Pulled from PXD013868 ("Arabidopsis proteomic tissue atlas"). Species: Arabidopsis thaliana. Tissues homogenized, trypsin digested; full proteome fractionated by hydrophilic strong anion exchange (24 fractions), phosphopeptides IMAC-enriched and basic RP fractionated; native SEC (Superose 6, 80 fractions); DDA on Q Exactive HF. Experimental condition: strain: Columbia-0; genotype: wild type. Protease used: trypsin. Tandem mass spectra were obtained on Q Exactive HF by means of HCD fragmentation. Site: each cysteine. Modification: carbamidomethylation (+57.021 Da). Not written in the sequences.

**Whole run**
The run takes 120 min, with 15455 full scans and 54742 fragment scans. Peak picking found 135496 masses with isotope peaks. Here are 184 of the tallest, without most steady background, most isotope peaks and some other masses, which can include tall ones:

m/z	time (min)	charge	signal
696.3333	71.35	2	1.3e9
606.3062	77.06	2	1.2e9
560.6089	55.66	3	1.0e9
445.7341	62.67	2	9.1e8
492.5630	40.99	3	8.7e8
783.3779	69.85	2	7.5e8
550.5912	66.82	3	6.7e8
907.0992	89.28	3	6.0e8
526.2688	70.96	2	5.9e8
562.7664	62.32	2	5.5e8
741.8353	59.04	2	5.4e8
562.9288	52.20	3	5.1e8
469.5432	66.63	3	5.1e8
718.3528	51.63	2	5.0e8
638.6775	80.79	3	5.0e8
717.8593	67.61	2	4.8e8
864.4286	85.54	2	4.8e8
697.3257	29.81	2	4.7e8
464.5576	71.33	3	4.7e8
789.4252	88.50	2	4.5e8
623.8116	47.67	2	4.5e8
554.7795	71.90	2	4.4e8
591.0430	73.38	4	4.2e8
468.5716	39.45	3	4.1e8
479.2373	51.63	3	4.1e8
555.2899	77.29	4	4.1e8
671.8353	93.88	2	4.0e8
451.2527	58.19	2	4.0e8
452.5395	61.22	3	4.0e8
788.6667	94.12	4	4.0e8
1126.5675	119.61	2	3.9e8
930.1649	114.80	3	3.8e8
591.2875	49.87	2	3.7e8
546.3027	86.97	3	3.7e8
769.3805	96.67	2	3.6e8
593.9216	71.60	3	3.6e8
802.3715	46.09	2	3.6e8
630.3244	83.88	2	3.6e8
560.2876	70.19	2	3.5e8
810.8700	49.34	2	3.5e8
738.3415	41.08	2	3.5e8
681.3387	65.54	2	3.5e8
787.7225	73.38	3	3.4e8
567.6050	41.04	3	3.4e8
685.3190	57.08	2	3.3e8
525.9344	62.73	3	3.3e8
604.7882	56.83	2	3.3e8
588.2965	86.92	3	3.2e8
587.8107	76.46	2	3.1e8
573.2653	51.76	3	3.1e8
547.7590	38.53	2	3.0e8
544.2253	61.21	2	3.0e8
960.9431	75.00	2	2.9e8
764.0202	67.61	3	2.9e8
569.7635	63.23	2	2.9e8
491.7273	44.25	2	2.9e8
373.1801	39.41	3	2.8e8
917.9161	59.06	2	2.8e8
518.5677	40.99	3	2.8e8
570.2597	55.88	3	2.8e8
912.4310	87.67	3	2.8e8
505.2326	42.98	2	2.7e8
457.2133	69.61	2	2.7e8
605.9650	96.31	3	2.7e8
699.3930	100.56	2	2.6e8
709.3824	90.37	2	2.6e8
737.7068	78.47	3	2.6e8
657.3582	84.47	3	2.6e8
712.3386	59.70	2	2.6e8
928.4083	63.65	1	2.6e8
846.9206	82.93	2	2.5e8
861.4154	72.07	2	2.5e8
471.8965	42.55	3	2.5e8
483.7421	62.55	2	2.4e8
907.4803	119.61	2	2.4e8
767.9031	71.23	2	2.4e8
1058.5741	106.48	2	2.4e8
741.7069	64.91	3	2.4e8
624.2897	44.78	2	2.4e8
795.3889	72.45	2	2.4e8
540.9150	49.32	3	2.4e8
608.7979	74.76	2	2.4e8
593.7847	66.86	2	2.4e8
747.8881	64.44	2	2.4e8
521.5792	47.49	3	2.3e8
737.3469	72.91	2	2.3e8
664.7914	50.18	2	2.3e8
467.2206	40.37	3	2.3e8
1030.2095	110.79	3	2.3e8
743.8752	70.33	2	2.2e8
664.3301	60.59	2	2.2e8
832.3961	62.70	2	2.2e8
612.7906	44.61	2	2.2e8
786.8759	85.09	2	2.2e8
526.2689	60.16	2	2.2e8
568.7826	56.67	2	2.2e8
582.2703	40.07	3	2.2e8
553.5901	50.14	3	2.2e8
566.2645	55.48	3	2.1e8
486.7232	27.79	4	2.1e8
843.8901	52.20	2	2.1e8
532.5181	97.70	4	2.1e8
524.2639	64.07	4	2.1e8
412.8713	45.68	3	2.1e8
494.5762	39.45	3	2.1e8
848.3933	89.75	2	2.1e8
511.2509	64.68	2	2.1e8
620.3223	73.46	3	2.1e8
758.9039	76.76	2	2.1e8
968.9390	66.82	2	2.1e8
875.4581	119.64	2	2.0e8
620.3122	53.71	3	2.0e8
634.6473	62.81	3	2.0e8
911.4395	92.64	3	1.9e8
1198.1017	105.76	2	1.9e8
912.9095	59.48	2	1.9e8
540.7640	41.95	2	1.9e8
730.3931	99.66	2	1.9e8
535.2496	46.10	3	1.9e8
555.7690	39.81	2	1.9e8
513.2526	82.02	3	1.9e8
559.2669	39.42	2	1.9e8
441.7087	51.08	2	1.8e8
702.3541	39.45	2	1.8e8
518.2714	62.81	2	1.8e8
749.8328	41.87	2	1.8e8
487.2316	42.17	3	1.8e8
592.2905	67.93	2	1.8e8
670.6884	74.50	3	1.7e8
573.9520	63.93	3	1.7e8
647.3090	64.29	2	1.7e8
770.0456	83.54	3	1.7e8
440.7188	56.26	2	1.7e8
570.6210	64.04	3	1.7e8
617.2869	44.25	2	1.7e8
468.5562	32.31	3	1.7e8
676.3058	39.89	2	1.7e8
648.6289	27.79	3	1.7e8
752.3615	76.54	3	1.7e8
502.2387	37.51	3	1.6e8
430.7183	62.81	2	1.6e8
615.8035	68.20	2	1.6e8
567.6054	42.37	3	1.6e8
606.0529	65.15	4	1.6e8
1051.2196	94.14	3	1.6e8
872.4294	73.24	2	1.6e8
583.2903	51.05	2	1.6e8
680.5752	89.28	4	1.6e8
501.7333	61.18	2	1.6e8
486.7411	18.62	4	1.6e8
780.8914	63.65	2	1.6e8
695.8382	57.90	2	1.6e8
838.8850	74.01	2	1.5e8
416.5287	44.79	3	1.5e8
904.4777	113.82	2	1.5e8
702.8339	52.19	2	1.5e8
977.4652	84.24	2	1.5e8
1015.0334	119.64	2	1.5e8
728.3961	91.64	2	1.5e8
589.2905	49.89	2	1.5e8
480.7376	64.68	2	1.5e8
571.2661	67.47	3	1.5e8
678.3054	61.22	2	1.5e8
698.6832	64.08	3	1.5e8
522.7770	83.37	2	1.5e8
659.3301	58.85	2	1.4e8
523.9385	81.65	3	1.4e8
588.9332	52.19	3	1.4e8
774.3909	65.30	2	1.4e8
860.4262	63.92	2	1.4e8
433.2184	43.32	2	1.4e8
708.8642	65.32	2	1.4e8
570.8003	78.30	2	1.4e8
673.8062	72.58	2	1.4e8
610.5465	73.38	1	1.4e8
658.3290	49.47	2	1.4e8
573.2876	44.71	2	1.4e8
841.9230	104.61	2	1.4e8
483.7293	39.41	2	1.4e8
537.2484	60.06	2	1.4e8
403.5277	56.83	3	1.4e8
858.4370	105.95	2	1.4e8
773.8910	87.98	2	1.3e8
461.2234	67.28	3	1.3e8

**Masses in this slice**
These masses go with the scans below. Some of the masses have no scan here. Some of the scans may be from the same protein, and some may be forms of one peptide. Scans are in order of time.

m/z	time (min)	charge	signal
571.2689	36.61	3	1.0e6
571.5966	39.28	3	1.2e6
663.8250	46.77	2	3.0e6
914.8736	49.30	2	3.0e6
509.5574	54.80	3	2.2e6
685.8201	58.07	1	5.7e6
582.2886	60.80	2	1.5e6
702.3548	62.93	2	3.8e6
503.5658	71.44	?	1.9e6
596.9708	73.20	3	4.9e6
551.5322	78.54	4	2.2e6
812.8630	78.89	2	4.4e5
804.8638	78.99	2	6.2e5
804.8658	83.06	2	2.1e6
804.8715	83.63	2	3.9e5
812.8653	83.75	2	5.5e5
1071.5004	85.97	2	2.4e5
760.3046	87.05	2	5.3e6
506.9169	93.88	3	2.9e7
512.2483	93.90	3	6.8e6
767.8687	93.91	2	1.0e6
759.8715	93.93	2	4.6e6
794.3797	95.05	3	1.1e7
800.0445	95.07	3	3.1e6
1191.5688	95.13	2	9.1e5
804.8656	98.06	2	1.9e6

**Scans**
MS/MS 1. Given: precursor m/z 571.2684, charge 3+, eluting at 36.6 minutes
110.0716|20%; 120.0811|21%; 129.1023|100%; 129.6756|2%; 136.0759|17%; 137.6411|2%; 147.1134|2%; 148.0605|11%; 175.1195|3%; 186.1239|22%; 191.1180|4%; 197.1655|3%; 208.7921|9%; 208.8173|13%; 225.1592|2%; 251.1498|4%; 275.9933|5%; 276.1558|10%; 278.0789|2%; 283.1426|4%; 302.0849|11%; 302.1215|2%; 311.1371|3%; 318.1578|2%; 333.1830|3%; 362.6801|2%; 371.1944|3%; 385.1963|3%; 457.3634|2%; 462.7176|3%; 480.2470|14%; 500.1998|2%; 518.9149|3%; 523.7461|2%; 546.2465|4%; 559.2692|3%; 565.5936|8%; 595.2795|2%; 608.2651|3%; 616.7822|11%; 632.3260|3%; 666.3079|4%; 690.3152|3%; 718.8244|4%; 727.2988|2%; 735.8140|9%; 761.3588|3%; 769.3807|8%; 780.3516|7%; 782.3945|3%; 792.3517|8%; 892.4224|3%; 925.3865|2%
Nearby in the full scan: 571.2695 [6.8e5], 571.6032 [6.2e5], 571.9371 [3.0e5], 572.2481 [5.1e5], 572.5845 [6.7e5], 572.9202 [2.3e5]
Fragment matches: 110.0716 immonium H, 120.0811 immonium F, 136.0759 immonium Y, 148.0605 y1, 186.1239 internal GK, 225.1592 b2-NH3, 276.1558 y2, 333.1830 y3, 385.1963 b7++, 480.2470 y4, 523.7461 b9++, 559.2692 b10++, 565.5936 parent-NH3+++, 595.2795 y5, 608.2651 b11-NH3++, 616.7822 b11++, 632.3260 b6, 666.3079 y6, 690.3152 b12++, 718.8244 b13++, 727.2988 y13-NH3++, 735.8140 y13++, 769.3807 b7, 780.3516 y7, 792.3517 y14++
Top candidate: KLESSSHYNADFGKE
Match confidence: 0.99
Could also be: -
Source protein: 26S proteasome regulatory subunit 10B homolog A (RPT4A, Q9SEI3) (or a close relative)

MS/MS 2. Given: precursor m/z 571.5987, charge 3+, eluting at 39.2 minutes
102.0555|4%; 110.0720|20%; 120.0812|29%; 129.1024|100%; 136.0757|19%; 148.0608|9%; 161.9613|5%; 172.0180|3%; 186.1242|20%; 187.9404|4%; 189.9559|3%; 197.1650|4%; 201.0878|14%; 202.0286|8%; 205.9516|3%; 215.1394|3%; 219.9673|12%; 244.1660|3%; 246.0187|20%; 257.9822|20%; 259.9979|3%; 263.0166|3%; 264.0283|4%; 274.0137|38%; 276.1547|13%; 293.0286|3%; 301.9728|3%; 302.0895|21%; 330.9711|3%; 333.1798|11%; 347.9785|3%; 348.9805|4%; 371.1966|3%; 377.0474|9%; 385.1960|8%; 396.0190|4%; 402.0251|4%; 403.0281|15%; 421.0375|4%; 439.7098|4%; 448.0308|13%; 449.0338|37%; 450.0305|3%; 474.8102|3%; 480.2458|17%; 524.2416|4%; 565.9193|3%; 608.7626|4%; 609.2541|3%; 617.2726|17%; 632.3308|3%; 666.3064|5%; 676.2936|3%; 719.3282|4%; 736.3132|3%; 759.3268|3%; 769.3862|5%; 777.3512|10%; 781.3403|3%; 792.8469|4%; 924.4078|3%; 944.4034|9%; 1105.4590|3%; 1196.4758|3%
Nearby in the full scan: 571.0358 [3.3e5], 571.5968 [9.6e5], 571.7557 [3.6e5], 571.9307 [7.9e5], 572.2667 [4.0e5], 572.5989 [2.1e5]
Relative to scan 1, the neutral mass is about 0.99 Da heavier. Recurring here: that scan's b6, b7, b7++, y1, y2, y3, y4 and y6. Shifted by that mass, divided by the ion's charge: scan 1's b9++ to 524.2416, b11++ to 617.2726, b13++ to 719.3282, y7 to 781.3403, y13++ to 736.3132.
Fragment matches: 102.0555 immonium E, 110.0720 immonium H, 120.0812 immonium F, 136.0757 immonium Y, 148.0608 y1, 276.1547 y2, 333.1798 y3, 385.1960 b7++, 480.2458 y4, 524.2416 b9++, 565.9193 parent-NH3+++, 608.7626 b11-NH3++, 617.2726 b11++, 632.3308 b6, 666.3064 y6, 719.3282 b13++, 736.3132 y13++, 769.3862 b7, 781.3403 y7, 792.8469 y14++, 944.4034 y8
Top candidate: KLESSSHYN[Deamidated]ADFGKE
Match confidence: 0.99
Could also be: -
Source protein: 26S proteasome regulatory subunit 10B homolog A (RPT4A, Q9SEI3) (or a close relative)

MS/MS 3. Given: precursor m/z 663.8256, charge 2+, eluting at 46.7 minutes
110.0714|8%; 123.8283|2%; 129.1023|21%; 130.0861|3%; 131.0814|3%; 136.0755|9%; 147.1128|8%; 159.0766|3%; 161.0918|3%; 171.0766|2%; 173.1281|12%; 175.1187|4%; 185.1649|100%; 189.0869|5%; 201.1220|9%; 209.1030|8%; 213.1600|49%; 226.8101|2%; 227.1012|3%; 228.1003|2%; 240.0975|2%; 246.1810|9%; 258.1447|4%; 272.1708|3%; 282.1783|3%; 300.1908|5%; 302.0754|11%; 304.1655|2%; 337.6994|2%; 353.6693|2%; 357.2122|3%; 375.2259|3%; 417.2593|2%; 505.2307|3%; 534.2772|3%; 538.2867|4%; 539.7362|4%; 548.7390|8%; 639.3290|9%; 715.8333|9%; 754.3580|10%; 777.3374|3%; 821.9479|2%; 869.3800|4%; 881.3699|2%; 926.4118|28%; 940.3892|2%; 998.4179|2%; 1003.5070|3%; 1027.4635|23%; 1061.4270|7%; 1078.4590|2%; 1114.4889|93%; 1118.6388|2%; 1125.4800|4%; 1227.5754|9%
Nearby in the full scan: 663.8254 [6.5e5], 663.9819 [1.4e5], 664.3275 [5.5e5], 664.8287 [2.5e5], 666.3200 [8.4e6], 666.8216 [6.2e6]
Fragment matches: 129.1023 y1-H2O, 130.0861 y1-NH3, 131.0814 internal TG-CO, 136.0755 immonium Y, 147.1128 y1, 159.0766 internal TG, 161.0918 internal ST-CO, 171.0766 internal ST-H2O, 173.1281 internal LS-CO, 185.1649 a2, 189.0869 internal ST, 201.1220 internal LS, 213.1600 b2, 246.1810 y2, 282.1783 b3-H2O, 300.1908 b3, 357.2122 y3-H2O, 375.2259 y3, 505.2307 y9-H2O++, 538.2867 y4, 548.7390 y10-H2O++, 639.3290 y5, 754.3580 y6, 869.3800 y7, 926.4118 y8, 1027.4635 y9, 1114.4889 y10, 1227.5754 y11
Top candidate: VLSTGDDTYEVK
Match confidence: 0.99
Could also be: -
Source protein: F-box protein At3g12350 (At3g12350, Q84WW1)

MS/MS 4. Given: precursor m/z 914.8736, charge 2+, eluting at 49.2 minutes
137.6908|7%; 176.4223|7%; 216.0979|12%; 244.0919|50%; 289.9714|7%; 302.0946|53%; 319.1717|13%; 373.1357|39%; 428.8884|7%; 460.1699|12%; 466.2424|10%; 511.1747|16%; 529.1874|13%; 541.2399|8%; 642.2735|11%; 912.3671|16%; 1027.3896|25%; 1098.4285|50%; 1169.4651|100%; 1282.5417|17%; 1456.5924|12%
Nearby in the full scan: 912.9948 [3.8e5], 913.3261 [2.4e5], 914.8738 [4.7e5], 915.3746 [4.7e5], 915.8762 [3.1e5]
Fragment matches: 216.0979 a2, 244.0919 b2, 319.1717 y3, 373.1357 b3, 460.1699 b4, 466.2424 y4, 529.1874 b5-H2O, 642.2735 b6-H2O, 912.3671 y8, 1027.3896 y9, 1098.4285 y10, 1169.4651 y11, 1282.5417 y12, 1456.5924 y14
Top candidate: NEESSIAADNGCDFSGR
Match confidence: 0.99
Could also be: -
Source protein: U-box domain-containing protein 62 (PUB62, Q6DBN5)

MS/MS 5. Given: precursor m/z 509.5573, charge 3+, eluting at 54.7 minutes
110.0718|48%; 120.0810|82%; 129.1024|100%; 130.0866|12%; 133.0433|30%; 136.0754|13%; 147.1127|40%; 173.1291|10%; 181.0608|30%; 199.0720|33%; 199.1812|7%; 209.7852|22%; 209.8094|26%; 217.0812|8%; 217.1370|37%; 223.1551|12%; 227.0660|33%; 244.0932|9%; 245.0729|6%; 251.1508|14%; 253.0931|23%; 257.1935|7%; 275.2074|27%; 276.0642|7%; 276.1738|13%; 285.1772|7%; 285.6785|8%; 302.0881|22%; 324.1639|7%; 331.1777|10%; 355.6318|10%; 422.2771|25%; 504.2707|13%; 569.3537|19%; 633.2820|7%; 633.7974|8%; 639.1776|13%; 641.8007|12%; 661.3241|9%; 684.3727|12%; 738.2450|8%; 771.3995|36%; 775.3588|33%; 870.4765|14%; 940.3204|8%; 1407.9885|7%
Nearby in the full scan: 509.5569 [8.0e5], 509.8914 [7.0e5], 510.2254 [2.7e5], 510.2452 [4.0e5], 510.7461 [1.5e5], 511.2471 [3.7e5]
Fragment matches: 110.0718 immonium H, 120.0810 immonium F, 129.1024 y1-H2O, 130.0866 y1-NH3, 133.0433 immonium C(cam), 147.1127 y1, 217.0812 a2, 227.0660 b2-H2O, 245.0729 b2, 253.0931 internal DH, 275.2074 y2, 276.0642 internal DC, 276.1738 internal FK, 285.1772 y4++, 422.2771 y3, 504.2707 y8++, 569.3537 y4, 633.2820 y10-NH3++, 639.1776 b5-H2O, 641.8007 y10++, 684.3727 y5, 738.2450 b6-H2O, 771.3995 y6, 870.4765 y7, 940.3204 b8-H2O
Top candidate: EDCDHVSDFFKK
Match confidence: 0.99
Could also be: -
Source protein: Serine/threonine-protein kinase RIO1 (C24_LOCUS23718, A0A5S9Y8X2)

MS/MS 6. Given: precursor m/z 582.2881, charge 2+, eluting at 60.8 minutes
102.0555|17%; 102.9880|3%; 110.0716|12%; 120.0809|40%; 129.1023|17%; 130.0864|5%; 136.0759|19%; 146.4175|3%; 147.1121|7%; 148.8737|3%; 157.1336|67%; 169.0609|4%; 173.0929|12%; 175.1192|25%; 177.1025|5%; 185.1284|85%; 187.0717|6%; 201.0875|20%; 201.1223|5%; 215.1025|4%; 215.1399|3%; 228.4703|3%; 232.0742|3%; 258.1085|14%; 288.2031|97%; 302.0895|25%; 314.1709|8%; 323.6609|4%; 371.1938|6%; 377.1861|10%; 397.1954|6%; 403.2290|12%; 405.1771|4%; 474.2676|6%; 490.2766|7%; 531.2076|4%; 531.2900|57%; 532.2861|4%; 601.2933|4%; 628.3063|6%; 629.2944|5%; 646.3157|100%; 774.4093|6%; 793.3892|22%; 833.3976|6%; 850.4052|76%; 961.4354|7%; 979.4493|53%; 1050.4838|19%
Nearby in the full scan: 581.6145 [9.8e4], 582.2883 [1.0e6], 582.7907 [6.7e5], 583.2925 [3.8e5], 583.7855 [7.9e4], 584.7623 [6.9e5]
Fragment matches: 102.0555 immonium E, 120.0809 immonium F, 157.1336 a2, 169.0609 internal EG-H2O, 173.0929 internal AE-CO, 175.1192 y1, 185.1284 b2, 187.0717 internal EG, 201.0875 internal AE, 258.1085 internal AEG, 288.2031 y2, 314.1709 b3, 323.6609 y6++, 371.1938 b4, 397.1954 y7++, 403.2290 y3, 405.1771 internal AEGF, 474.2676 y4, 531.2900 y5, 628.3063 y6-H2O, 629.2944 y6-NH3, 646.3157 y6, 793.3892 y7, 850.4052 y8, 961.4354 y9-H2O, 979.4493 y9, 1050.4838 y10
Top candidate: LAEGFN[Deamidated]GADLR
Match confidence: 0.99
Could also be: -
Source protein: 26S proteasome regulatory subunit 10B homolog A (RPT4A, Q9SEI3)

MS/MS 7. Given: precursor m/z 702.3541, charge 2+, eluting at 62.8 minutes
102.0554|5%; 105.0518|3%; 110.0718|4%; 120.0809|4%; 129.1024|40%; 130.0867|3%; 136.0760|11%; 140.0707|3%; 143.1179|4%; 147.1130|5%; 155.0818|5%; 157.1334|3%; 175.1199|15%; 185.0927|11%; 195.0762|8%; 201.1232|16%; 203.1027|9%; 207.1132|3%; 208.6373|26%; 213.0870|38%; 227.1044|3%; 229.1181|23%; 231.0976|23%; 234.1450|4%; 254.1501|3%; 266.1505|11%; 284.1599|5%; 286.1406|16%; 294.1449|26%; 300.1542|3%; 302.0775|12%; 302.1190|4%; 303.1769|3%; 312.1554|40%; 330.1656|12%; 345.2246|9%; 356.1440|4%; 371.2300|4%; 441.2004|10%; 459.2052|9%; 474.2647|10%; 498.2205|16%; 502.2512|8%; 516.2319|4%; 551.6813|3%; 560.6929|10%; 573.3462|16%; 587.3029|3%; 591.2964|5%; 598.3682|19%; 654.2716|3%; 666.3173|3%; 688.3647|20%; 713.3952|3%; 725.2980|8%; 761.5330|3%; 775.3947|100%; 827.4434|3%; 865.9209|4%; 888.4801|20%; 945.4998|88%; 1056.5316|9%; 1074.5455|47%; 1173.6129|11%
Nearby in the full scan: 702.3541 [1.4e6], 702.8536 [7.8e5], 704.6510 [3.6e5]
Fragment matches: 102.0554 a1, 175.1199 y1, 201.1232 internal TV, 203.1027 a2, 213.0870 b2-H2O, 229.1181 internal VE, 231.0976 b2, 286.1406 internal VEG, 300.1542 internal EGI, 312.1554 b3-H2O, 330.1656 b3, 345.2246 y3, 441.2004 b4-H2O, 459.2052 b4, 474.2647 y4, 498.2205 b5-H2O, 516.2319 b5, 587.3029 y11++, 688.3647 y6, 775.3947 y7, 888.4801 y8, 945.4998 y9, 1056.5316 y10-H2O, 1074.5455 y10, 1173.6129 y11
Top candidate: ETVEGISDVEAVR
Match confidence: 0.99
Could also be: -
Source protein: Alpha-aminoadipic semialdehyde synthase (LKR/SDH, Q9SMZ4)

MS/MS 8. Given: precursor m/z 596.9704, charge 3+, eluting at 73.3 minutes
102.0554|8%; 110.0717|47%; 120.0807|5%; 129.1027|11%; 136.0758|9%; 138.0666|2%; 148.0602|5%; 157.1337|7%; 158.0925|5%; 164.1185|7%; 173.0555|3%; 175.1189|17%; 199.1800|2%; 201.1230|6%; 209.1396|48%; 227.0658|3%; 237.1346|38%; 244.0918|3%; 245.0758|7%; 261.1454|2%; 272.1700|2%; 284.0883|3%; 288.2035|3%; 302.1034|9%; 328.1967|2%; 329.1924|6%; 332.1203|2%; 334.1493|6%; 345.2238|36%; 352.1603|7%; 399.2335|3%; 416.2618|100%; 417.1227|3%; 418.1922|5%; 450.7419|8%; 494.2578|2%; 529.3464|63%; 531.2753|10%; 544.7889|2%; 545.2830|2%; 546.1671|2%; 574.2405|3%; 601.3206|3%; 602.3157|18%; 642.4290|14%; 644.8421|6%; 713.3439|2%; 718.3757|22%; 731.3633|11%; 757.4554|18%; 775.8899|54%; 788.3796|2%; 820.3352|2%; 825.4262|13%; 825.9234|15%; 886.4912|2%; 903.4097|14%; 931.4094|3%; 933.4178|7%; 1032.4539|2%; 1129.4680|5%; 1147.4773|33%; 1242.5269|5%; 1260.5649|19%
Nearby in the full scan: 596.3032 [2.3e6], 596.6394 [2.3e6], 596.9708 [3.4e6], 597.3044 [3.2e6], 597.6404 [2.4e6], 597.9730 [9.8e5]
Fragment matches: 102.0554 immonium E, 158.0925 y1-NH3, 173.0555 internal GD, 175.1189 y1, 227.0658 internal DE-H2O, 245.0758 internal DE, 288.2035 y2, 328.1967 y3-NH3, 345.2238 y3, 399.2335 y4-NH3, 416.2618 y4, 417.1227 internal GDED, 418.1922 b4, 529.3464 y5, 531.2753 b5, 574.2405 b11++, 602.3157 b6, 642.4290 y6, 713.3439 b7-H2O, 731.3633 b7, 757.4554 y7, 788.3796 b8, 886.4912 y8, 903.4097 b9, 1032.4539 b10, 1129.4680 b11-H2O, 1147.4773 b11, 1260.5649 b12
Top candidate: KSSDLAEGDEDLIAGIR
Match confidence: 0.99
Could also be: -
Source protein: hypothetical protein (AT9943_LOCUS13182, A0A7G2EV83)

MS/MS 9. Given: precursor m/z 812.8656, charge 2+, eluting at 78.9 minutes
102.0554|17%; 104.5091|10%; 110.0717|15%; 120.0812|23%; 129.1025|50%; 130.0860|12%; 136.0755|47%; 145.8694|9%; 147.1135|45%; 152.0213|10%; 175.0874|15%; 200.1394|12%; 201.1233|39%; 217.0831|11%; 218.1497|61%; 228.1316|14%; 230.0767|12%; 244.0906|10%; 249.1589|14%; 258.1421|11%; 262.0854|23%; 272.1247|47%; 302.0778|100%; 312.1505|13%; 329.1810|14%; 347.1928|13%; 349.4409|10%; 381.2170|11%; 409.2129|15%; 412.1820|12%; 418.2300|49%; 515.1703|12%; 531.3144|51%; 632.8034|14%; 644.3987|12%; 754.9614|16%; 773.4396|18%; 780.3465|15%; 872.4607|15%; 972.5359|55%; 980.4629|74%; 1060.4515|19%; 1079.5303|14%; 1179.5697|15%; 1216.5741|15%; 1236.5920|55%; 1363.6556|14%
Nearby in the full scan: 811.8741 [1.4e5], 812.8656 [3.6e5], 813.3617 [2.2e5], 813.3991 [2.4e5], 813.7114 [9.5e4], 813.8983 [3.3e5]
Fragment matches: 102.0554 immonium E, 129.1025 y1-H2O, 130.0860 y1-NH3, 147.1135 y1, 200.1394 y2-H2O, 201.1233 y2-NH3, 218.1497 y2, 262.0854 b3, 272.1247 internal AEA, 329.1810 y3-H2O, 347.1928 y3, 418.2300 y4, 531.3144 y5, 644.3987 y6, 773.4396 y7, 972.5359 y9
Top candidate: GGM[Oxidation]M[Oxidation]DEAQEILAEAK
Match confidence: 0.99
Could also be: -
Source protein: Small ribosomal subunit protein mS80 (rPPR6) (At3g02650, P0C896)

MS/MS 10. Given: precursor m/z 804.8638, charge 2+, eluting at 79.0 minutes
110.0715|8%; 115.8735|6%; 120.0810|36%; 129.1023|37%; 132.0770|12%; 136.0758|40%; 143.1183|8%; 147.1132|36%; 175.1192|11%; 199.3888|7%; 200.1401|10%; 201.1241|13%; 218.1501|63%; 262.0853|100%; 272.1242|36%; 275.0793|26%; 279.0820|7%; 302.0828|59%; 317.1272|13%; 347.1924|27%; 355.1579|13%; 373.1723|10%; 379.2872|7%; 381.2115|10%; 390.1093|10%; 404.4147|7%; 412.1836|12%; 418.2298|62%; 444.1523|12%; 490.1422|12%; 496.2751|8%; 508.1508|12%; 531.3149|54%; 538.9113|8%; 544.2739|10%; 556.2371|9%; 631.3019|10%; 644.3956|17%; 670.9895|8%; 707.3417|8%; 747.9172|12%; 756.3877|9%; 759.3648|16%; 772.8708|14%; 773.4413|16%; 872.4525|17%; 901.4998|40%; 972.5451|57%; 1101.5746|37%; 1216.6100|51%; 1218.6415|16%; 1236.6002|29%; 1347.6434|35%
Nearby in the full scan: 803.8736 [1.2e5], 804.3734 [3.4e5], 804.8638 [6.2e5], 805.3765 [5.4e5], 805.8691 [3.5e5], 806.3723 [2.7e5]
Against scan 9, this peptide measures about 16.00 Da lighter. The peaks in common include scan 9's y1, y2, y3, y4, y5, y6, y7 and y9.
Fragment matches: 129.1023 y1-H2O, 147.1132 y1, 200.1401 y2-H2O, 201.1241 y2-NH3, 218.1501 y2, 262.0853 b3, 272.1242 internal AEA, 279.0820 internal M[Oxidation]M, 347.1924 y3, 418.2298 y4, 444.1523 b5-CH4SO, 490.1422 b5-H2O, 508.1508 b5, 531.3149 y5, 644.3956 y6, 772.8708 parent-CH4SO++, 773.4413 y7, 901.4998 y8, 972.5451 y9, 1101.5746 y10, 1216.6100 y11, 1347.6434 y12
Top candidate: GGM[Oxidation]MDEAQEILAEAK
Match confidence: 0.99
Could also be: -
Source protein: Small ribosomal subunit protein mS80 (rPPR6) (At3g02650, P0C896)

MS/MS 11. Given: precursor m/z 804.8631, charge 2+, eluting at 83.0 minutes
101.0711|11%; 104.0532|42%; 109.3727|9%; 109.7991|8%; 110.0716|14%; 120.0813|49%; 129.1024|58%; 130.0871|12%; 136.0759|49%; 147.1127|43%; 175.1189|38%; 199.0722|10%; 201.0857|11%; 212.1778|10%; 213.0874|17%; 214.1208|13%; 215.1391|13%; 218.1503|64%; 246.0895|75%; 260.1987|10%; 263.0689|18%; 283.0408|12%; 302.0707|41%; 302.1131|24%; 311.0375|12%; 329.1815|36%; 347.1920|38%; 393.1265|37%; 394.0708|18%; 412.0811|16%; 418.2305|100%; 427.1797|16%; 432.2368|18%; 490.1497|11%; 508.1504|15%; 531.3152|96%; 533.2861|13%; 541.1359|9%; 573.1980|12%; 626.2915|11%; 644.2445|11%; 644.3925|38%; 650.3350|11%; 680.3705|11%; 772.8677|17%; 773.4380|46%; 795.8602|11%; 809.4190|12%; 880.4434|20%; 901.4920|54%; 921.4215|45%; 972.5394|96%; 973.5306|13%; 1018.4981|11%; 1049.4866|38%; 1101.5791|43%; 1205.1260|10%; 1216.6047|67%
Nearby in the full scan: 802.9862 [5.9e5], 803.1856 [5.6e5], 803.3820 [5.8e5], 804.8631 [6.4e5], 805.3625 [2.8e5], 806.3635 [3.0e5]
The same precursor as scan 10, but 4 min later. A modification may sit on another residue here, which would move the fragments between the two sites. Recurring here: that scan's y4, y5, y6, y7, y8, y9, y10 and y11.
Fragment matches: 101.0711 immonium Q, 104.0532 immonium M, 129.1024 y1-H2O, 130.0871 y1-NH3, 147.1127 y1, 201.0857 internal EA, 218.1503 y2, 246.0895 b3, 263.0689 internal M[Oxidation]D, 329.1815 y3-H2O, 347.1920 y3, 393.1265 b4, 418.2305 y4, 490.1497 b5-H2O, 508.1504 b5, 531.3152 y5, 573.1980 b6-CH4SO, 644.3925 y6, 772.8677 parent-CH4SO++, 773.4380 y7, 795.8602 parent-H2O++, 901.4920 y8, 972.5394 y9, 1101.5791 y10, 1216.6047 y11
Top candidate: GGMM[Oxidation]DEAQEILAEAK
Match confidence: 0.98
Could also be: -
Source protein: Small ribosomal subunit protein mS80 (rPPR6) (At3g02650, P0C896)

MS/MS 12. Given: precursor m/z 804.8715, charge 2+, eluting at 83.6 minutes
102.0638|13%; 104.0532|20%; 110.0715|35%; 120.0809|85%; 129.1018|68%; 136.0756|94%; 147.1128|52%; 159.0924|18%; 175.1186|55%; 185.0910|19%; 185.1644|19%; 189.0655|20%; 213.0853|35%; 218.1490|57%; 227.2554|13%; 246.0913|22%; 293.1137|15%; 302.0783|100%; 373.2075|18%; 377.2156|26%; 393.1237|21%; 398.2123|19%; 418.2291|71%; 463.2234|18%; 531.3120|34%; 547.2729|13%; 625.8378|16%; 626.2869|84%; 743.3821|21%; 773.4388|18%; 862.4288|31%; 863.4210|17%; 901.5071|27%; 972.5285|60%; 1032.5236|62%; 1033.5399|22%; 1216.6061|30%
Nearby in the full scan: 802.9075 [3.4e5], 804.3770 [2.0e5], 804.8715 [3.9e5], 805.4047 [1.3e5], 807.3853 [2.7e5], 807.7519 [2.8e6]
The same precursor as scan 10, but 5 min later. A modification may sit on another residue here, which would move the fragments between the two sites. Recurring here: scan 10's y1, y2, y4, y5, y7, y8, y9 and y11.
Fragment matches: 104.0532 immonium M, 129.1018 y1-H2O, 147.1128 y1, 218.1490 y2, 246.0913 b3, 393.1237 b4, 418.2291 y4, 531.3120 y5, 773.4388 y7, 901.5071 y8, 972.5285 y9, 1216.6061 y11
Top candidate: GGMM[Oxidation]DEAQEILAEAK
Match confidence: 0.90
Could also be: -
Source protein: Small ribosomal subunit protein mS80 (rPPR6) (At3g02650, P0C896)

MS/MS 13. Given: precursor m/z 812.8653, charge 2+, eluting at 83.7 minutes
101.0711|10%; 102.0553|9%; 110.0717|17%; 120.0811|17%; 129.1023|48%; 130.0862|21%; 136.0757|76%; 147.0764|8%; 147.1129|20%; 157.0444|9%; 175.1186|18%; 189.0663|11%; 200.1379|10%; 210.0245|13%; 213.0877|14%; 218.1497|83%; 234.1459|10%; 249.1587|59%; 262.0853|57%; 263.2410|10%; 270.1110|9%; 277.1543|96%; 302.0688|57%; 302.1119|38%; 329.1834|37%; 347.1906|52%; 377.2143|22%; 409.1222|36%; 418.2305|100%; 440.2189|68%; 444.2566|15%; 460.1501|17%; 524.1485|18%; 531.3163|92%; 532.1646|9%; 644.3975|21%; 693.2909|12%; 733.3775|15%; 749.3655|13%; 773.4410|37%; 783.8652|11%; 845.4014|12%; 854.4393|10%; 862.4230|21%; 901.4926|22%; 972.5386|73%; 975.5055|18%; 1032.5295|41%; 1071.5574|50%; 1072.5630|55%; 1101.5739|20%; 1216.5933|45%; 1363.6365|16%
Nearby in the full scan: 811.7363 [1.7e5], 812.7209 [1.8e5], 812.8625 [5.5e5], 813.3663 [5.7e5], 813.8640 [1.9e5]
Same precursor as scan 9, but 5 min later. Shared peaks include scan 9's y1, y2, y3, y4, y5, y6, y7 and y9.
Fragment matches: 101.0711 immonium Q, 102.0553 immonium E, 129.1023 y1-H2O, 130.0862 y1-NH3, 147.1129 y1, 200.1379 y2-H2O, 218.1497 y2, 262.0853 b3, 329.1834 y3-H2O, 347.1906 y3, 409.1222 b4, 418.2305 y4, 460.1501 b5-CH4SO, 524.1485 b5, 531.3163 y5, 644.3975 y6, 773.4410 y7, 901.4926 y8, 972.5386 y9, 1101.5739 y10, 1216.5933 y11, 1363.6365 y12
Top candidate: GGM[Oxidation]M[Oxidation]DEAQEILAEAK
Match confidence: 0.99
Could also be: -
Source protein: Small ribosomal subunit protein mS80 (rPPR6) (At3g02650, P0C896)

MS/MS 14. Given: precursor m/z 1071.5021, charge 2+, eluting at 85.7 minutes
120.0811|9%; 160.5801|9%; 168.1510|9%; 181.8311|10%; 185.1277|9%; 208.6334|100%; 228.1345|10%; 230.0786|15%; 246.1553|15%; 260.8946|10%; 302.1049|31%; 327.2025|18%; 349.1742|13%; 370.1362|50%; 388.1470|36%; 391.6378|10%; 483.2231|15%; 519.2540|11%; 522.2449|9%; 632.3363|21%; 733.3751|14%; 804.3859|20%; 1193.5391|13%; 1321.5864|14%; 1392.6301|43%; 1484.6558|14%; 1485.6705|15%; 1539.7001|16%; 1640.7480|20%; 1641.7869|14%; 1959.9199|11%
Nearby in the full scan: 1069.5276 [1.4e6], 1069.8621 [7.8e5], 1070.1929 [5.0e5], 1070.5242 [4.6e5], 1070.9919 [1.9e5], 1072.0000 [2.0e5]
Fragment matches: 120.0811 immonium F, 230.0786 b2, 246.1553 y2, 370.1362 b4-H2O, 388.1470 b4, 483.2231 b5-H2O, 519.2540 y5, 632.3363 y6, 804.3859 y8, 1193.5391 y11, 1321.5864 y12, 1392.6301 y13, 1539.7001 y14, 1640.7480 y15
Top candidate: NDGTITFAQEM[Oxidation]LGDLSGEAR with an M+1 precursor
Match confidence: 0.99
Could also be: -
Source protein: Small ribosomal subunit protein mS80 (rPPR6) (At3g02650, P0C896)

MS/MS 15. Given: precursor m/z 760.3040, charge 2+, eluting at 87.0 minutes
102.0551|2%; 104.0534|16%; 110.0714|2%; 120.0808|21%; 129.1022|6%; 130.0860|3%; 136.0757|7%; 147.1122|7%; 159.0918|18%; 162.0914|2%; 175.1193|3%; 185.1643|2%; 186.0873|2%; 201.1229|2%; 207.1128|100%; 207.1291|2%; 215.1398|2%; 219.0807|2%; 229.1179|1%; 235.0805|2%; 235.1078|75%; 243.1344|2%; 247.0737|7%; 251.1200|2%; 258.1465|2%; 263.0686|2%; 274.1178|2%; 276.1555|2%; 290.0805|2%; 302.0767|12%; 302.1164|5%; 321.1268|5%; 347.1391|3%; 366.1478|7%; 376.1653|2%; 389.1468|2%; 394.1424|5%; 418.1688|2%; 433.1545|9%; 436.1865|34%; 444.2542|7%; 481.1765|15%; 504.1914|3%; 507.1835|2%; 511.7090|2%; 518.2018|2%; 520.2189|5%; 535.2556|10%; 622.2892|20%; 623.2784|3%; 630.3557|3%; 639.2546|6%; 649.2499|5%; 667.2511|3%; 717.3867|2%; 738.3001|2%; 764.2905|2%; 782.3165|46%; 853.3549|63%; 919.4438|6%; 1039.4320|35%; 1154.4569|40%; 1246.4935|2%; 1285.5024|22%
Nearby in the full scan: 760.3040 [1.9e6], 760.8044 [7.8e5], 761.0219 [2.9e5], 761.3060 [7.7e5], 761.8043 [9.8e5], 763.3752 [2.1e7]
Fragment matches: 102.0551 immonium E, 104.0534 immonium M, 120.0808 immonium F, 129.1022 y1-H2O, 130.0860 y1-NH3, 147.1122 y1, 159.0918 immonium W, 207.1128 a2, 219.0807 internal MD-CO, 235.1078 b2, 247.0737 internal MD, 258.1465 y2-H2O, 274.1178 internal DW-CO, 276.1555 y2, 290.0805 internal CE, 302.1164 internal DW, 347.1391 internal CSV, 366.1478 b3, 389.1468 internal VCE, 394.1424 internal FMD, 433.1545 internal MDW, 436.1865 y3, 481.1765 b4, 504.1914 internal MDWA, 511.7090 y8-NH3++, 520.2189 y8++, 535.2556 y4, 622.2892 y5, 649.2499 b5-H2O, 667.2511 b5, 738.3001 b6, 782.3165 y6, 853.3549 y7, 1039.4320 y8, 1154.4569 y9, 1285.5024 y10
Top candidate: SFMDWACSVCEK
Match confidence: 0.99
Could also be: -
Source protein: Small ribosomal subunit protein mS80 (rPPR6) (At3g02650, P0C896)

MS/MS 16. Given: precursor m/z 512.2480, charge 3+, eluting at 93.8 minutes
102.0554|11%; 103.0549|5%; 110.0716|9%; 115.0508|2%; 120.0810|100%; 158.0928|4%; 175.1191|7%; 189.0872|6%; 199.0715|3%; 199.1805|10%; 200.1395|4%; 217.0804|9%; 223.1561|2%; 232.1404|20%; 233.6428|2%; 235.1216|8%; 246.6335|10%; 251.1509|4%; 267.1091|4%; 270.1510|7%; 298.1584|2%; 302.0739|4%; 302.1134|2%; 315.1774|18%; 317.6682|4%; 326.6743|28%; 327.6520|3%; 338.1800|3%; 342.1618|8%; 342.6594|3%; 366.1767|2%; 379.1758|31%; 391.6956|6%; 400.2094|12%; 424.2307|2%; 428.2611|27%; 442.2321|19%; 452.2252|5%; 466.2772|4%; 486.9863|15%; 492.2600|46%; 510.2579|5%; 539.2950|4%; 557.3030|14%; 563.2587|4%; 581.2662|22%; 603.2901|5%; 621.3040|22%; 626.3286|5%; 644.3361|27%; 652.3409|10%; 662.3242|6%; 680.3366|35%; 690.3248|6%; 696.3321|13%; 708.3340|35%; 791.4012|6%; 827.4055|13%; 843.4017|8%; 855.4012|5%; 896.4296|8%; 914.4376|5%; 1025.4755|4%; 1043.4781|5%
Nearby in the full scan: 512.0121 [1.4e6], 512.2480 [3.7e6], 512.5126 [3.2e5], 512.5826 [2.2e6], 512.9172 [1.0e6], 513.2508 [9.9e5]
Fragment matches: 102.0554 immonium E, 110.0716 immonium H, 115.0508 b2, 120.0810 immonium F, 158.0928 y1-NH3, 175.1191 y1, 189.0872 internal SE-CO, 199.0715 internal SE-H2O, 217.0804 internal SE, 223.1561 internal LH-CO, 232.1404 y2, 246.6335 y4++, 251.1509 internal LH, 267.1091 internal HE, 315.1774 y3-CH4SO, 338.1800 internal SLH, 366.1767 internal HEV, 379.1758 y3, 424.2307 a5, 428.2611 y4-CH4SO, 452.2252 b5, 492.2600 y4, 557.3030 y5-CH4SO, 563.2587 b6-H2O, 581.2662 b6, 603.2901 y5-H2O, 621.3040 y5, 644.3361 y6-CH4SO, 652.3409 a7, 662.3242 b7-H2O, 680.3366 b7, 690.3248 y6-H2O, 708.3340 y6, 791.4012 y7-CH4SO, 827.4055 b8, 855.4012 y7, 896.4296 b9-H2O, 914.4376 b9, 1025.4755 b10-H2O, 1043.4781 b10
Top candidate: GGSLHEVFSELM[Oxidation]GR
Match confidence: 0.99
Could also be: -
Source protein: Pyruvate dehydrogenase E1 component subunit alpha-1, mitochondrial (E1 ALPHA, P52901)

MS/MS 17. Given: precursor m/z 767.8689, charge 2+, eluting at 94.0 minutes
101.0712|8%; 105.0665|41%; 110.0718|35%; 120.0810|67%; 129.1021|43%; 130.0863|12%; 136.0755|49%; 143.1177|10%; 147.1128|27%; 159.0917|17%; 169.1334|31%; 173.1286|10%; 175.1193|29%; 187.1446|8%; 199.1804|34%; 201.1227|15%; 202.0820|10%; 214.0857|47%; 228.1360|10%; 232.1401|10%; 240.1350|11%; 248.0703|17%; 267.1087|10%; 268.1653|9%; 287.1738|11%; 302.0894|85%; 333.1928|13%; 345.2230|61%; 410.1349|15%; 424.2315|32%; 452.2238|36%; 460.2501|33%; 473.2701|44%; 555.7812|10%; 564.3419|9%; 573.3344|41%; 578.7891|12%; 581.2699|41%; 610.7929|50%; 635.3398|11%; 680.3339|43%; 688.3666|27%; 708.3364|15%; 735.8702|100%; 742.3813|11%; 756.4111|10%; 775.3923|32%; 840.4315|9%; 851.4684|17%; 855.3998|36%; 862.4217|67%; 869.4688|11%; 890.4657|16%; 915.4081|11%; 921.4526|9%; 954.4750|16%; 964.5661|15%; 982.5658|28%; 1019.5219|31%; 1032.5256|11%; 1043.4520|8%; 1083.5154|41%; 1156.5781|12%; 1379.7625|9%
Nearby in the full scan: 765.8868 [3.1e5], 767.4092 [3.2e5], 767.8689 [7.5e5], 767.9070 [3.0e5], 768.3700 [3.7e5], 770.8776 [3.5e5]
The same neutral mass as scan 16, at another charge and at about the same time. The peaks in common include scan 16's b5, b6, b7, y1, y2, y6 and y7.
Fragment matches: 110.0718 immonium H, 120.0810 immonium F, 175.1193 y1, 202.0820 b3, 232.1401 y2, 424.2315 a5, 452.2238 b5, 578.7891 b11++, 581.2699 b6, 610.7929 y10++, 680.3339 b7, 708.3364 y6, 735.8702 parent-CH4SO++, 855.3998 y7, 954.4750 y8, 1019.5219 y9-CH4SO, 1083.5154 y9, 1156.5781 b11
Top candidate: GGSLHEVFSELM[Oxidation]GR
Match confidence: 0.99
Could also be: -
Source protein: Pyruvate dehydrogenase E1 component subunit alpha-1, mitochondrial (E1 ALPHA, P52901)

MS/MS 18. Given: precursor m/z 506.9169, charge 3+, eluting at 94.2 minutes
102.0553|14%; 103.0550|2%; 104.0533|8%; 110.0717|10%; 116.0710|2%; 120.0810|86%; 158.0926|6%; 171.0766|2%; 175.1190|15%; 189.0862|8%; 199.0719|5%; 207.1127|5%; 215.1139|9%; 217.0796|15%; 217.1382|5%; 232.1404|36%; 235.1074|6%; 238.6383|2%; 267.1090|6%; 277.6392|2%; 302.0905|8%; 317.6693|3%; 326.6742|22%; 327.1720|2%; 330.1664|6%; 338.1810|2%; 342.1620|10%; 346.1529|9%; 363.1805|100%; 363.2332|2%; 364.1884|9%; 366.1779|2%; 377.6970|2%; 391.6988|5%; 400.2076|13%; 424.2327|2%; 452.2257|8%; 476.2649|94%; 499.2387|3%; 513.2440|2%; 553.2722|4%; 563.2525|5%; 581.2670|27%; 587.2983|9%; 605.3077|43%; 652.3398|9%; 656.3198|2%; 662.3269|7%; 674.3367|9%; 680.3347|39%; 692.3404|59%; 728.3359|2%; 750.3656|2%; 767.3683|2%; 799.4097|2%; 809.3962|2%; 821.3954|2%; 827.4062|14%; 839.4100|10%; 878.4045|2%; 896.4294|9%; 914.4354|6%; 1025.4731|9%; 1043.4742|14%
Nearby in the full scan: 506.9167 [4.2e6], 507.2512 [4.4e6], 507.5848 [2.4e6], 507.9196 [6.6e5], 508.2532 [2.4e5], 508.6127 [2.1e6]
Relative to scan 16, the neutral mass is about 15.99 Da lighter. Recurring here: that scan's b5, b6, b7, b8, b9, b10, y1 and y2. Shifted by that mass, divided by the ion's charge: that scan's y3 to 363.1805, y4 to 476.2649, y4++ to 238.6383, y5 to 605.3077, y6 to 692.3404.
Fragment matches: 102.0553 immonium E, 104.0533 immonium M, 110.0717 immonium H, 120.0810 immonium F, 158.0926 y1-NH3, 175.1190 y1, 207.1127 internal FS-CO, 215.1139 y2-NH3, 232.1404 y2, 235.1074 internal FS, 238.6383 y4++, 267.1090 internal HE, 330.1664 internal SEL, 338.1810 internal SLH, 346.1529 y3-NH3, 363.1805 y3, 366.1779 internal HEV, 424.2327 a5, 452.2257 b5, 476.2649 y4, 513.2440 internal HEVF, 553.2722 a6, 563.2525 b6-H2O, 581.2670 b6, 587.2983 y5-H2O, 605.3077 y5, 652.3398 a7, 662.3269 b7-H2O, 680.3347 b7, 692.3404 y6, 799.4097 a8, 809.3962 b8-H2O, 821.3954 y7-H2O, 827.4062 b8, 839.4100 y7, 896.4294 b9-H2O, 914.4354 b9, 1025.4731 b10-H2O, 1043.4742 b10
Top candidate: GGSLHEVFSELMGR
Match confidence: 0.99
Could also be: -
Source protein: Pyruvate dehydrogenase E1 component subunit alpha-1, mitochondrial (E1 ALPHA, P52901)

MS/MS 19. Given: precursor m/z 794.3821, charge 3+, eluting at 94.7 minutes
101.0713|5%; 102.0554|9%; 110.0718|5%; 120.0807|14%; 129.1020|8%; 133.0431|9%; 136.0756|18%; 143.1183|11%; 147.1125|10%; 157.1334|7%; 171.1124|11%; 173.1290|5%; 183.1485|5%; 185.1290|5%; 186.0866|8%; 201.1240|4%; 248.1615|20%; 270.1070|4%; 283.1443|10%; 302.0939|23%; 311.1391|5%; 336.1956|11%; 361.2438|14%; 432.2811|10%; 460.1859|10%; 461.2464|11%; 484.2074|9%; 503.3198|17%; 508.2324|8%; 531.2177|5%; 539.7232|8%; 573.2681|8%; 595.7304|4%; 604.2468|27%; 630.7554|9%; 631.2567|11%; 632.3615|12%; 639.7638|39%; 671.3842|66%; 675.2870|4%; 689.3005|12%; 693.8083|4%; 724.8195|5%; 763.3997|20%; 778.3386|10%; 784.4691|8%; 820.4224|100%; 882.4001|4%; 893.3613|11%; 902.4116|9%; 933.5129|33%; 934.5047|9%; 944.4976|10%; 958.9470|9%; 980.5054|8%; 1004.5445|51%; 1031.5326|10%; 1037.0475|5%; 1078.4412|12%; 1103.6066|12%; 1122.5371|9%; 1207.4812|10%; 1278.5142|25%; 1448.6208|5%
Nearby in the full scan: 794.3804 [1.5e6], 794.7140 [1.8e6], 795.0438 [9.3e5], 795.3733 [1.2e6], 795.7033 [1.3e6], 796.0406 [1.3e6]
Fragment matches: 101.0713 immonium Q, 102.0554 immonium E, 110.0718 immonium H, 120.0807 immonium F, 129.1020 y1-H2O, 133.0431 immonium C(cam), 136.0756 immonium Y, 143.1183 internal AV-CO, 147.1125 y1, 157.1334 internal AI-CO, 171.1124 internal AV, 185.1290 internal AI, 186.0866 internal GQ, 248.1615 y2, 361.2438 y3, 432.2811 y4, 503.3198 y5, 531.2177 b9-NH3++, 539.7232 b9++, 595.7304 b10-NH3++, 604.2468 b10++, 630.7554 b11-H2O++, 631.2567 b11-NH3++, 632.3615 y6, 639.7638 b11++, 689.3005 b12++, 724.8195 b13++, 763.3997 y7, 778.3386 b6, 820.4224 y8, 893.3613 b7, 933.5129 y9, 1004.5445 y10, 1078.4412 b9, 1103.6066 y11, 1207.4812 b10, 1278.5142 b11, 1448.6208 b13
Top candidate: GFCHLYDGQEAVAIGMEAAITK
Match confidence: 0.99
Could also be: -
Source protein: Pyruvate dehydrogenase E1 component subunit alpha-1, mitochondrial (E1 ALPHA, P52901)

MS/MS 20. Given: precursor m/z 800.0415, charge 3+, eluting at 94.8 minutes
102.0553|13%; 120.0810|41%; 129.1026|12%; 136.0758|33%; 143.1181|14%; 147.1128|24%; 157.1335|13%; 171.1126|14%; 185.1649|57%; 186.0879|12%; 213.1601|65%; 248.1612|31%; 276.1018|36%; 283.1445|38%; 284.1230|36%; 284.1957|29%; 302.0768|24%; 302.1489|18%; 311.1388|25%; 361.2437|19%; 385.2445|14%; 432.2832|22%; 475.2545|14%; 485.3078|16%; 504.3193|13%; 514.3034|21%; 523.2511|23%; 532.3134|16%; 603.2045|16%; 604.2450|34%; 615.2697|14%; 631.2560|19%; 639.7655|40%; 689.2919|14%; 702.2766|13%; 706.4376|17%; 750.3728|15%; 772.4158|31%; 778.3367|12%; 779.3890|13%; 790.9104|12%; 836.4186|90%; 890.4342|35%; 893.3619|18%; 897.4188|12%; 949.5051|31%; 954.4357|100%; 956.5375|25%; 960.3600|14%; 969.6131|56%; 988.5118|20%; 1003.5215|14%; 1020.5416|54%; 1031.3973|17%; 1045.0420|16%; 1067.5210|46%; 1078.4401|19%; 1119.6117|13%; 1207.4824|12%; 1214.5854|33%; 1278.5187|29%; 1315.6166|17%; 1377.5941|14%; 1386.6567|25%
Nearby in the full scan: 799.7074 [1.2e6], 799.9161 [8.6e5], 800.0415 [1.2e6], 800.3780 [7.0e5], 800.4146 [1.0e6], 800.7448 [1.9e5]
Fragment matches: 102.0553 immonium E, 120.0810 immonium F, 129.1026 y1-H2O, 136.0758 immonium Y, 147.1128 y1, 248.1612 y2, 284.1957 internal VAI, 361.2437 y3, 432.2832 y4, 475.2545 y9++, 485.3078 y5-H2O, 604.2450 b10++, 615.2697 b5, 631.2560 b11-NH3++, 639.7655 b11++, 689.2919 b12++, 772.4158 y8-CH4SO, 778.3367 b6, 779.3890 y7, 836.4186 y8, 893.3619 b7, 949.5051 y9, 956.5375 y10-CH4SO, 1003.5215 y10-NH3, 1020.5416 y10, 1078.4401 b9, 1119.6117 y11, 1207.4824 b10, 1278.5187 b11, 1377.5941 b12
Top candidate: GFCHLYDGQEAVAIGM[Oxidation]EAAITK with an M+1 precursor
Match confidence: 0.99
Could also be: -
Source protein: Pyruvate dehydrogenase E1 component subunit alpha-1, mitochondrial (E1 ALPHA, P52901)

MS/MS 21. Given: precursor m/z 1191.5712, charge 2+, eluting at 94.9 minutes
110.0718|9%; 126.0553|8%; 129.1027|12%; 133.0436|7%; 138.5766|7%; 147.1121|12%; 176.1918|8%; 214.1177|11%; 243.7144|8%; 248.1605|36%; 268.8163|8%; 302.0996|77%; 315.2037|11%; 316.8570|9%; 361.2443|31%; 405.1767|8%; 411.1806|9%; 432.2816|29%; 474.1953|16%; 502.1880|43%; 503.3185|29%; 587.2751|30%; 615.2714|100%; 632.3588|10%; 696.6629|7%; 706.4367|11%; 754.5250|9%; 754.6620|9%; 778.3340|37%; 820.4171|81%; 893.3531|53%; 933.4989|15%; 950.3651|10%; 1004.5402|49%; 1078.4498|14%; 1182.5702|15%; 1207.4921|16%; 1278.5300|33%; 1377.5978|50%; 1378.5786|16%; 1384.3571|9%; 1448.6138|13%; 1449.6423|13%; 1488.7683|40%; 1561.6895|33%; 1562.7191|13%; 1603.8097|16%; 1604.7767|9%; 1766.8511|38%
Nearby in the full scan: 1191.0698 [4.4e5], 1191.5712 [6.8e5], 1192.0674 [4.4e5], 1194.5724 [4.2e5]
Fragment matches: 110.0718 immonium H, 129.1027 y1-H2O, 133.0436 immonium C(cam), 147.1121 y1, 248.1605 y2, 361.2443 y3, 411.1806 internal CHL, 432.2816 y4, 502.1880 b4, 503.3185 y5, 587.2751 a5, 615.2714 b5, 632.3588 y6, 778.3340 b6, 820.4171 y8, 893.3531 b7, 933.4989 y9, 950.3651 b8, 1004.5402 y10, 1078.4498 b9, 1182.5702 parent-NH3++, 1207.4921 b10, 1278.5300 b11, 1377.5978 b12, 1448.6138 b13, 1488.7683 y15, 1561.6895 b14, 1603.8097 y16, 1766.8511 y17
Top candidate: GFCHLYDGQEAVAIGMEAAITK with an M+1 precursor
Match confidence: 0.99
Could also be: -
Source protein: Pyruvate dehydrogenase E1 component subunit alpha-1, mitochondrial (E1 ALPHA, P52901)

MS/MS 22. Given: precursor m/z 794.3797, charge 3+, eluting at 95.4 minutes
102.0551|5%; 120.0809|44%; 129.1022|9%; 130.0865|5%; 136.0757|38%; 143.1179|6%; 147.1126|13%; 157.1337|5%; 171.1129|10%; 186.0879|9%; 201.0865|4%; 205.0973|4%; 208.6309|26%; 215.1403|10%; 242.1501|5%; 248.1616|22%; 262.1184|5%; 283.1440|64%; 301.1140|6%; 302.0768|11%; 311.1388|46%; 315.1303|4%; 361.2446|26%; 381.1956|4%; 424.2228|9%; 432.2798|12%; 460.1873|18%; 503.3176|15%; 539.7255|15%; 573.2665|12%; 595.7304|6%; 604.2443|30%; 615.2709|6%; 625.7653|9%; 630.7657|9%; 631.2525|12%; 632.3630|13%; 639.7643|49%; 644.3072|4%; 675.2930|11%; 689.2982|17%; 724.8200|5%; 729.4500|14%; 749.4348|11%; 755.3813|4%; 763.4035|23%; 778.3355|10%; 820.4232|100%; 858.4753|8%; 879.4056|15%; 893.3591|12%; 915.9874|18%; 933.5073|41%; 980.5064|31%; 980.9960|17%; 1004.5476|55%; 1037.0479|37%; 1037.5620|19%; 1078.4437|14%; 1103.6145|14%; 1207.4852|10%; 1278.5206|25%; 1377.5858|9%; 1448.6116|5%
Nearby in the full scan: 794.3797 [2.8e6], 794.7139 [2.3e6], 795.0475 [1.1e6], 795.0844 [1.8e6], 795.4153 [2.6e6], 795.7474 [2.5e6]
Same precursor as scan 19. The peaks in common include that scan's y4, y5, y6, y7, y8, y9, y10 and y11.
Fragment matches: 102.0551 immonium E, 120.0809 immonium F, 129.1022 y1-H2O, 130.0865 y1-NH3, 136.0757 immonium Y, 143.1179 internal AV-CO, 147.1126 y1, 171.1129 internal AV, 186.0879 internal GQ, 201.0865 internal EA, 205.0973 b2, 215.1403 internal IT, 242.1501 internal AVA, 248.1616 y2, 301.1140 internal DGQ, 315.1303 internal GQE, 361.2446 y3, 432.2798 y4, 503.3176 y5, 539.7255 b9++, 595.7304 b10-NH3++, 604.2443 b10++, 615.2709 b5, 630.7657 b11-H2O++, 631.2525 b11-NH3++, 632.3630 y6, 639.7643 b11++, 689.2982 b12++, 724.8200 b13++, 763.4035 y7, 778.3355 b6, 820.4232 y8, 893.3591 b7, 933.5073 y9, 1004.5476 y10, 1078.4437 b9, 1103.6145 y11, 1207.4852 b10, 1278.5206 b11, 1377.5858 b12, 1448.6116 b13
Top candidate: GFCHLYDGQEAVAIGMEAAITK
Match confidence: 0.99
Could also be: -
Source protein: Pyruvate dehydrogenase E1 component subunit alpha-1, mitochondrial (E1 ALPHA, P52901)

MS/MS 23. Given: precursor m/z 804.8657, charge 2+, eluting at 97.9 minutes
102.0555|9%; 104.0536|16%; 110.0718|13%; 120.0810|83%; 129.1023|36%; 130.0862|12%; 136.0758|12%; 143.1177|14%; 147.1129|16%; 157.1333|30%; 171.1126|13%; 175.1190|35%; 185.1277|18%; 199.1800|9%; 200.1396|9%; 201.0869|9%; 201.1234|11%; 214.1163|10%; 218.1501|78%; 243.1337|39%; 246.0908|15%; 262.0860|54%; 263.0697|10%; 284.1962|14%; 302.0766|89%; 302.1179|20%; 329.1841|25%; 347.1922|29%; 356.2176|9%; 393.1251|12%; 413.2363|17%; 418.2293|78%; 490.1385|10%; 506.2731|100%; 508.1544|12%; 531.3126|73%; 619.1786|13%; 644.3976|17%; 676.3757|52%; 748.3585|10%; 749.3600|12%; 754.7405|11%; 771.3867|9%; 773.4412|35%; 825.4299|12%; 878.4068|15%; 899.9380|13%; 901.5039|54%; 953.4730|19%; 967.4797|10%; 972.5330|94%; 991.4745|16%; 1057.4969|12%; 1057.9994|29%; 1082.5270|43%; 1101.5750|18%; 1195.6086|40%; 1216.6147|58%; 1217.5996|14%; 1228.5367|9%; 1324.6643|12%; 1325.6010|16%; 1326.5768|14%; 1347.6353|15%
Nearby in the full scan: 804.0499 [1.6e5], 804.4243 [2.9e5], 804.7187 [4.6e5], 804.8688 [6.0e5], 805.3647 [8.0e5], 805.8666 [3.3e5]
The same precursor as scan 10, but 19 min later. Shared peaks include scan 10's y5, y6, y7, y8, y9, y10, y11 and y12.
Fragment matches: 102.0555 immonium E, 104.0536 immonium M, 129.1023 y1-H2O, 130.0862 y1-NH3, 147.1129 y1, 157.1333 internal LA-CO, 185.1277 internal LA, 200.1396 y2-H2O, 201.0869 internal EA, 201.1234 y2-NH3, 218.1501 y2, 243.1337 internal EI, 262.0860 b3, 329.1841 y3-H2O, 347.1922 y3, 356.2176 internal EIL, 393.1251 b4, 418.2293 y4, 490.1385 b5-H2O, 508.1544 b5, 531.3126 y5, 619.1786 b6-H2O, 644.3976 y6, 773.4412 y7, 901.5039 y8, 972.5330 y9, 1101.5750 y10, 1216.6147 y11, 1347.6353 y12
Top candidate: GGM[Oxidation]MDEAQEILAEAK
Match confidence: 0.85
Could also be: GGMM[Oxidation]DEAQEILAEAK [0.10]
These differ only in where the modification sits.
Source protein: Small ribosomal subunit protein mS80 (rPPR6) (At3g02650, P0C896)

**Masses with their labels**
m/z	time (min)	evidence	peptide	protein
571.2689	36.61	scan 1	KLESSSHYNADFGKE	RPT4A (or a close relative)
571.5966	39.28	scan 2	KLESSSHYN[Deamidated]ADFGKE	RPT4A (or a close relative)
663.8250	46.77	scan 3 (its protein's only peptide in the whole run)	VLSTGDDTYEVK	At3g12350 (rests on one peptide)
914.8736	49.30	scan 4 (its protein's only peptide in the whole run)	NEESSIAADNGCDFSGR	PUB62 (rests on one peptide)
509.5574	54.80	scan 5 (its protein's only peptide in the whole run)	EDCDHVSDFFKK	Serine/threonine-protein kinase RIO1 (A0A5S9Y8X2) (rests on one peptide)
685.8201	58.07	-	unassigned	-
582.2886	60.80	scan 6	LAEGFN[Deamidated]GADLR	RPT4A
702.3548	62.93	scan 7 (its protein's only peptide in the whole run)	ETVEGISDVEAVR	LKR/SDH (rests on one peptide)
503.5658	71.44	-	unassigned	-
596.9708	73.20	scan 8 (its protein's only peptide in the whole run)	KSSDLAEGDEDLIAGIR	hypothetical protein (A0A7G2EV83) (rests on one peptide)
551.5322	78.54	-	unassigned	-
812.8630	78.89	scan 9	GGM[Oxidation]M[Oxidation]DEAQEILAEAK	At3g02650
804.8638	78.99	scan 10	GGM[Oxidation]MDEAQEILAEAK	At3g02650
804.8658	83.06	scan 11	GGMM[Oxidation]DEAQEILAEAK	At3g02650
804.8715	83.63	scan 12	GGMM[Oxidation]DEAQEILAEAK	At3g02650
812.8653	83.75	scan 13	GGM[Oxidation]M[Oxidation]DEAQEILAEAK	At3g02650
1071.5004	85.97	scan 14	NDGTITFAQEM[Oxidation]LGDLSGEAR with an M+1 precursor	At3g02650
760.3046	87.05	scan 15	SFMDWACSVCEK	At3g02650
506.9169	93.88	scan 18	GGSLHEVFSELMGR	E1 ALPHA
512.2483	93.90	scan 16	GGSLHEVFSELM[Oxidation]GR	E1 ALPHA
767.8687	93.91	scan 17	GGSLHEVFSELM[Oxidation]GR	E1 ALPHA
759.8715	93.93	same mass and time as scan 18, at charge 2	GGSLHEVFSELMGR	E1 ALPHA
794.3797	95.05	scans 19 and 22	GFCHLYDGQEAVAIGMEAAITK	E1 ALPHA
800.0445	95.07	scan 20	GFCHLYDGQEAVAIGM[Oxidation]EAAITK with an M+1 precursor	E1 ALPHA
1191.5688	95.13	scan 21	GFCHLYDGQEAVAIGMEAAITK with an M+1 precursor	E1 ALPHA
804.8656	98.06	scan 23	GGM[Oxidation]MDEAQEILAEAK (site uncertain)	At3g02650

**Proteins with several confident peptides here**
- Scans 1, 2 and 6: 2 peptides of 26S proteasome regulatory subunit 10B homolog A (RPT4A, Q9SEI3). These scans cover residues 340-350 and 385-399 of its 399 residues. 1 of the peptides could also come from a close relative.
- Scans 9, 10, 11, 12, 13, 14, 15 and 23: 3 peptides of Small ribosomal subunit protein mS80 (rPPR6) (At3g02650, P0C896). These scans cover residues 280-291, 349-368 and 455-469 of its 576 residues.
- Scans 16, 17, 18, 19, 20, 21 and 22: 2 peptides of Pyruvate dehydrogenase E1 component subunit alpha-1, mitochondrial (E1 ALPHA, P52901). These scans cover residues 87-108 and 126-139 of its 389 residues.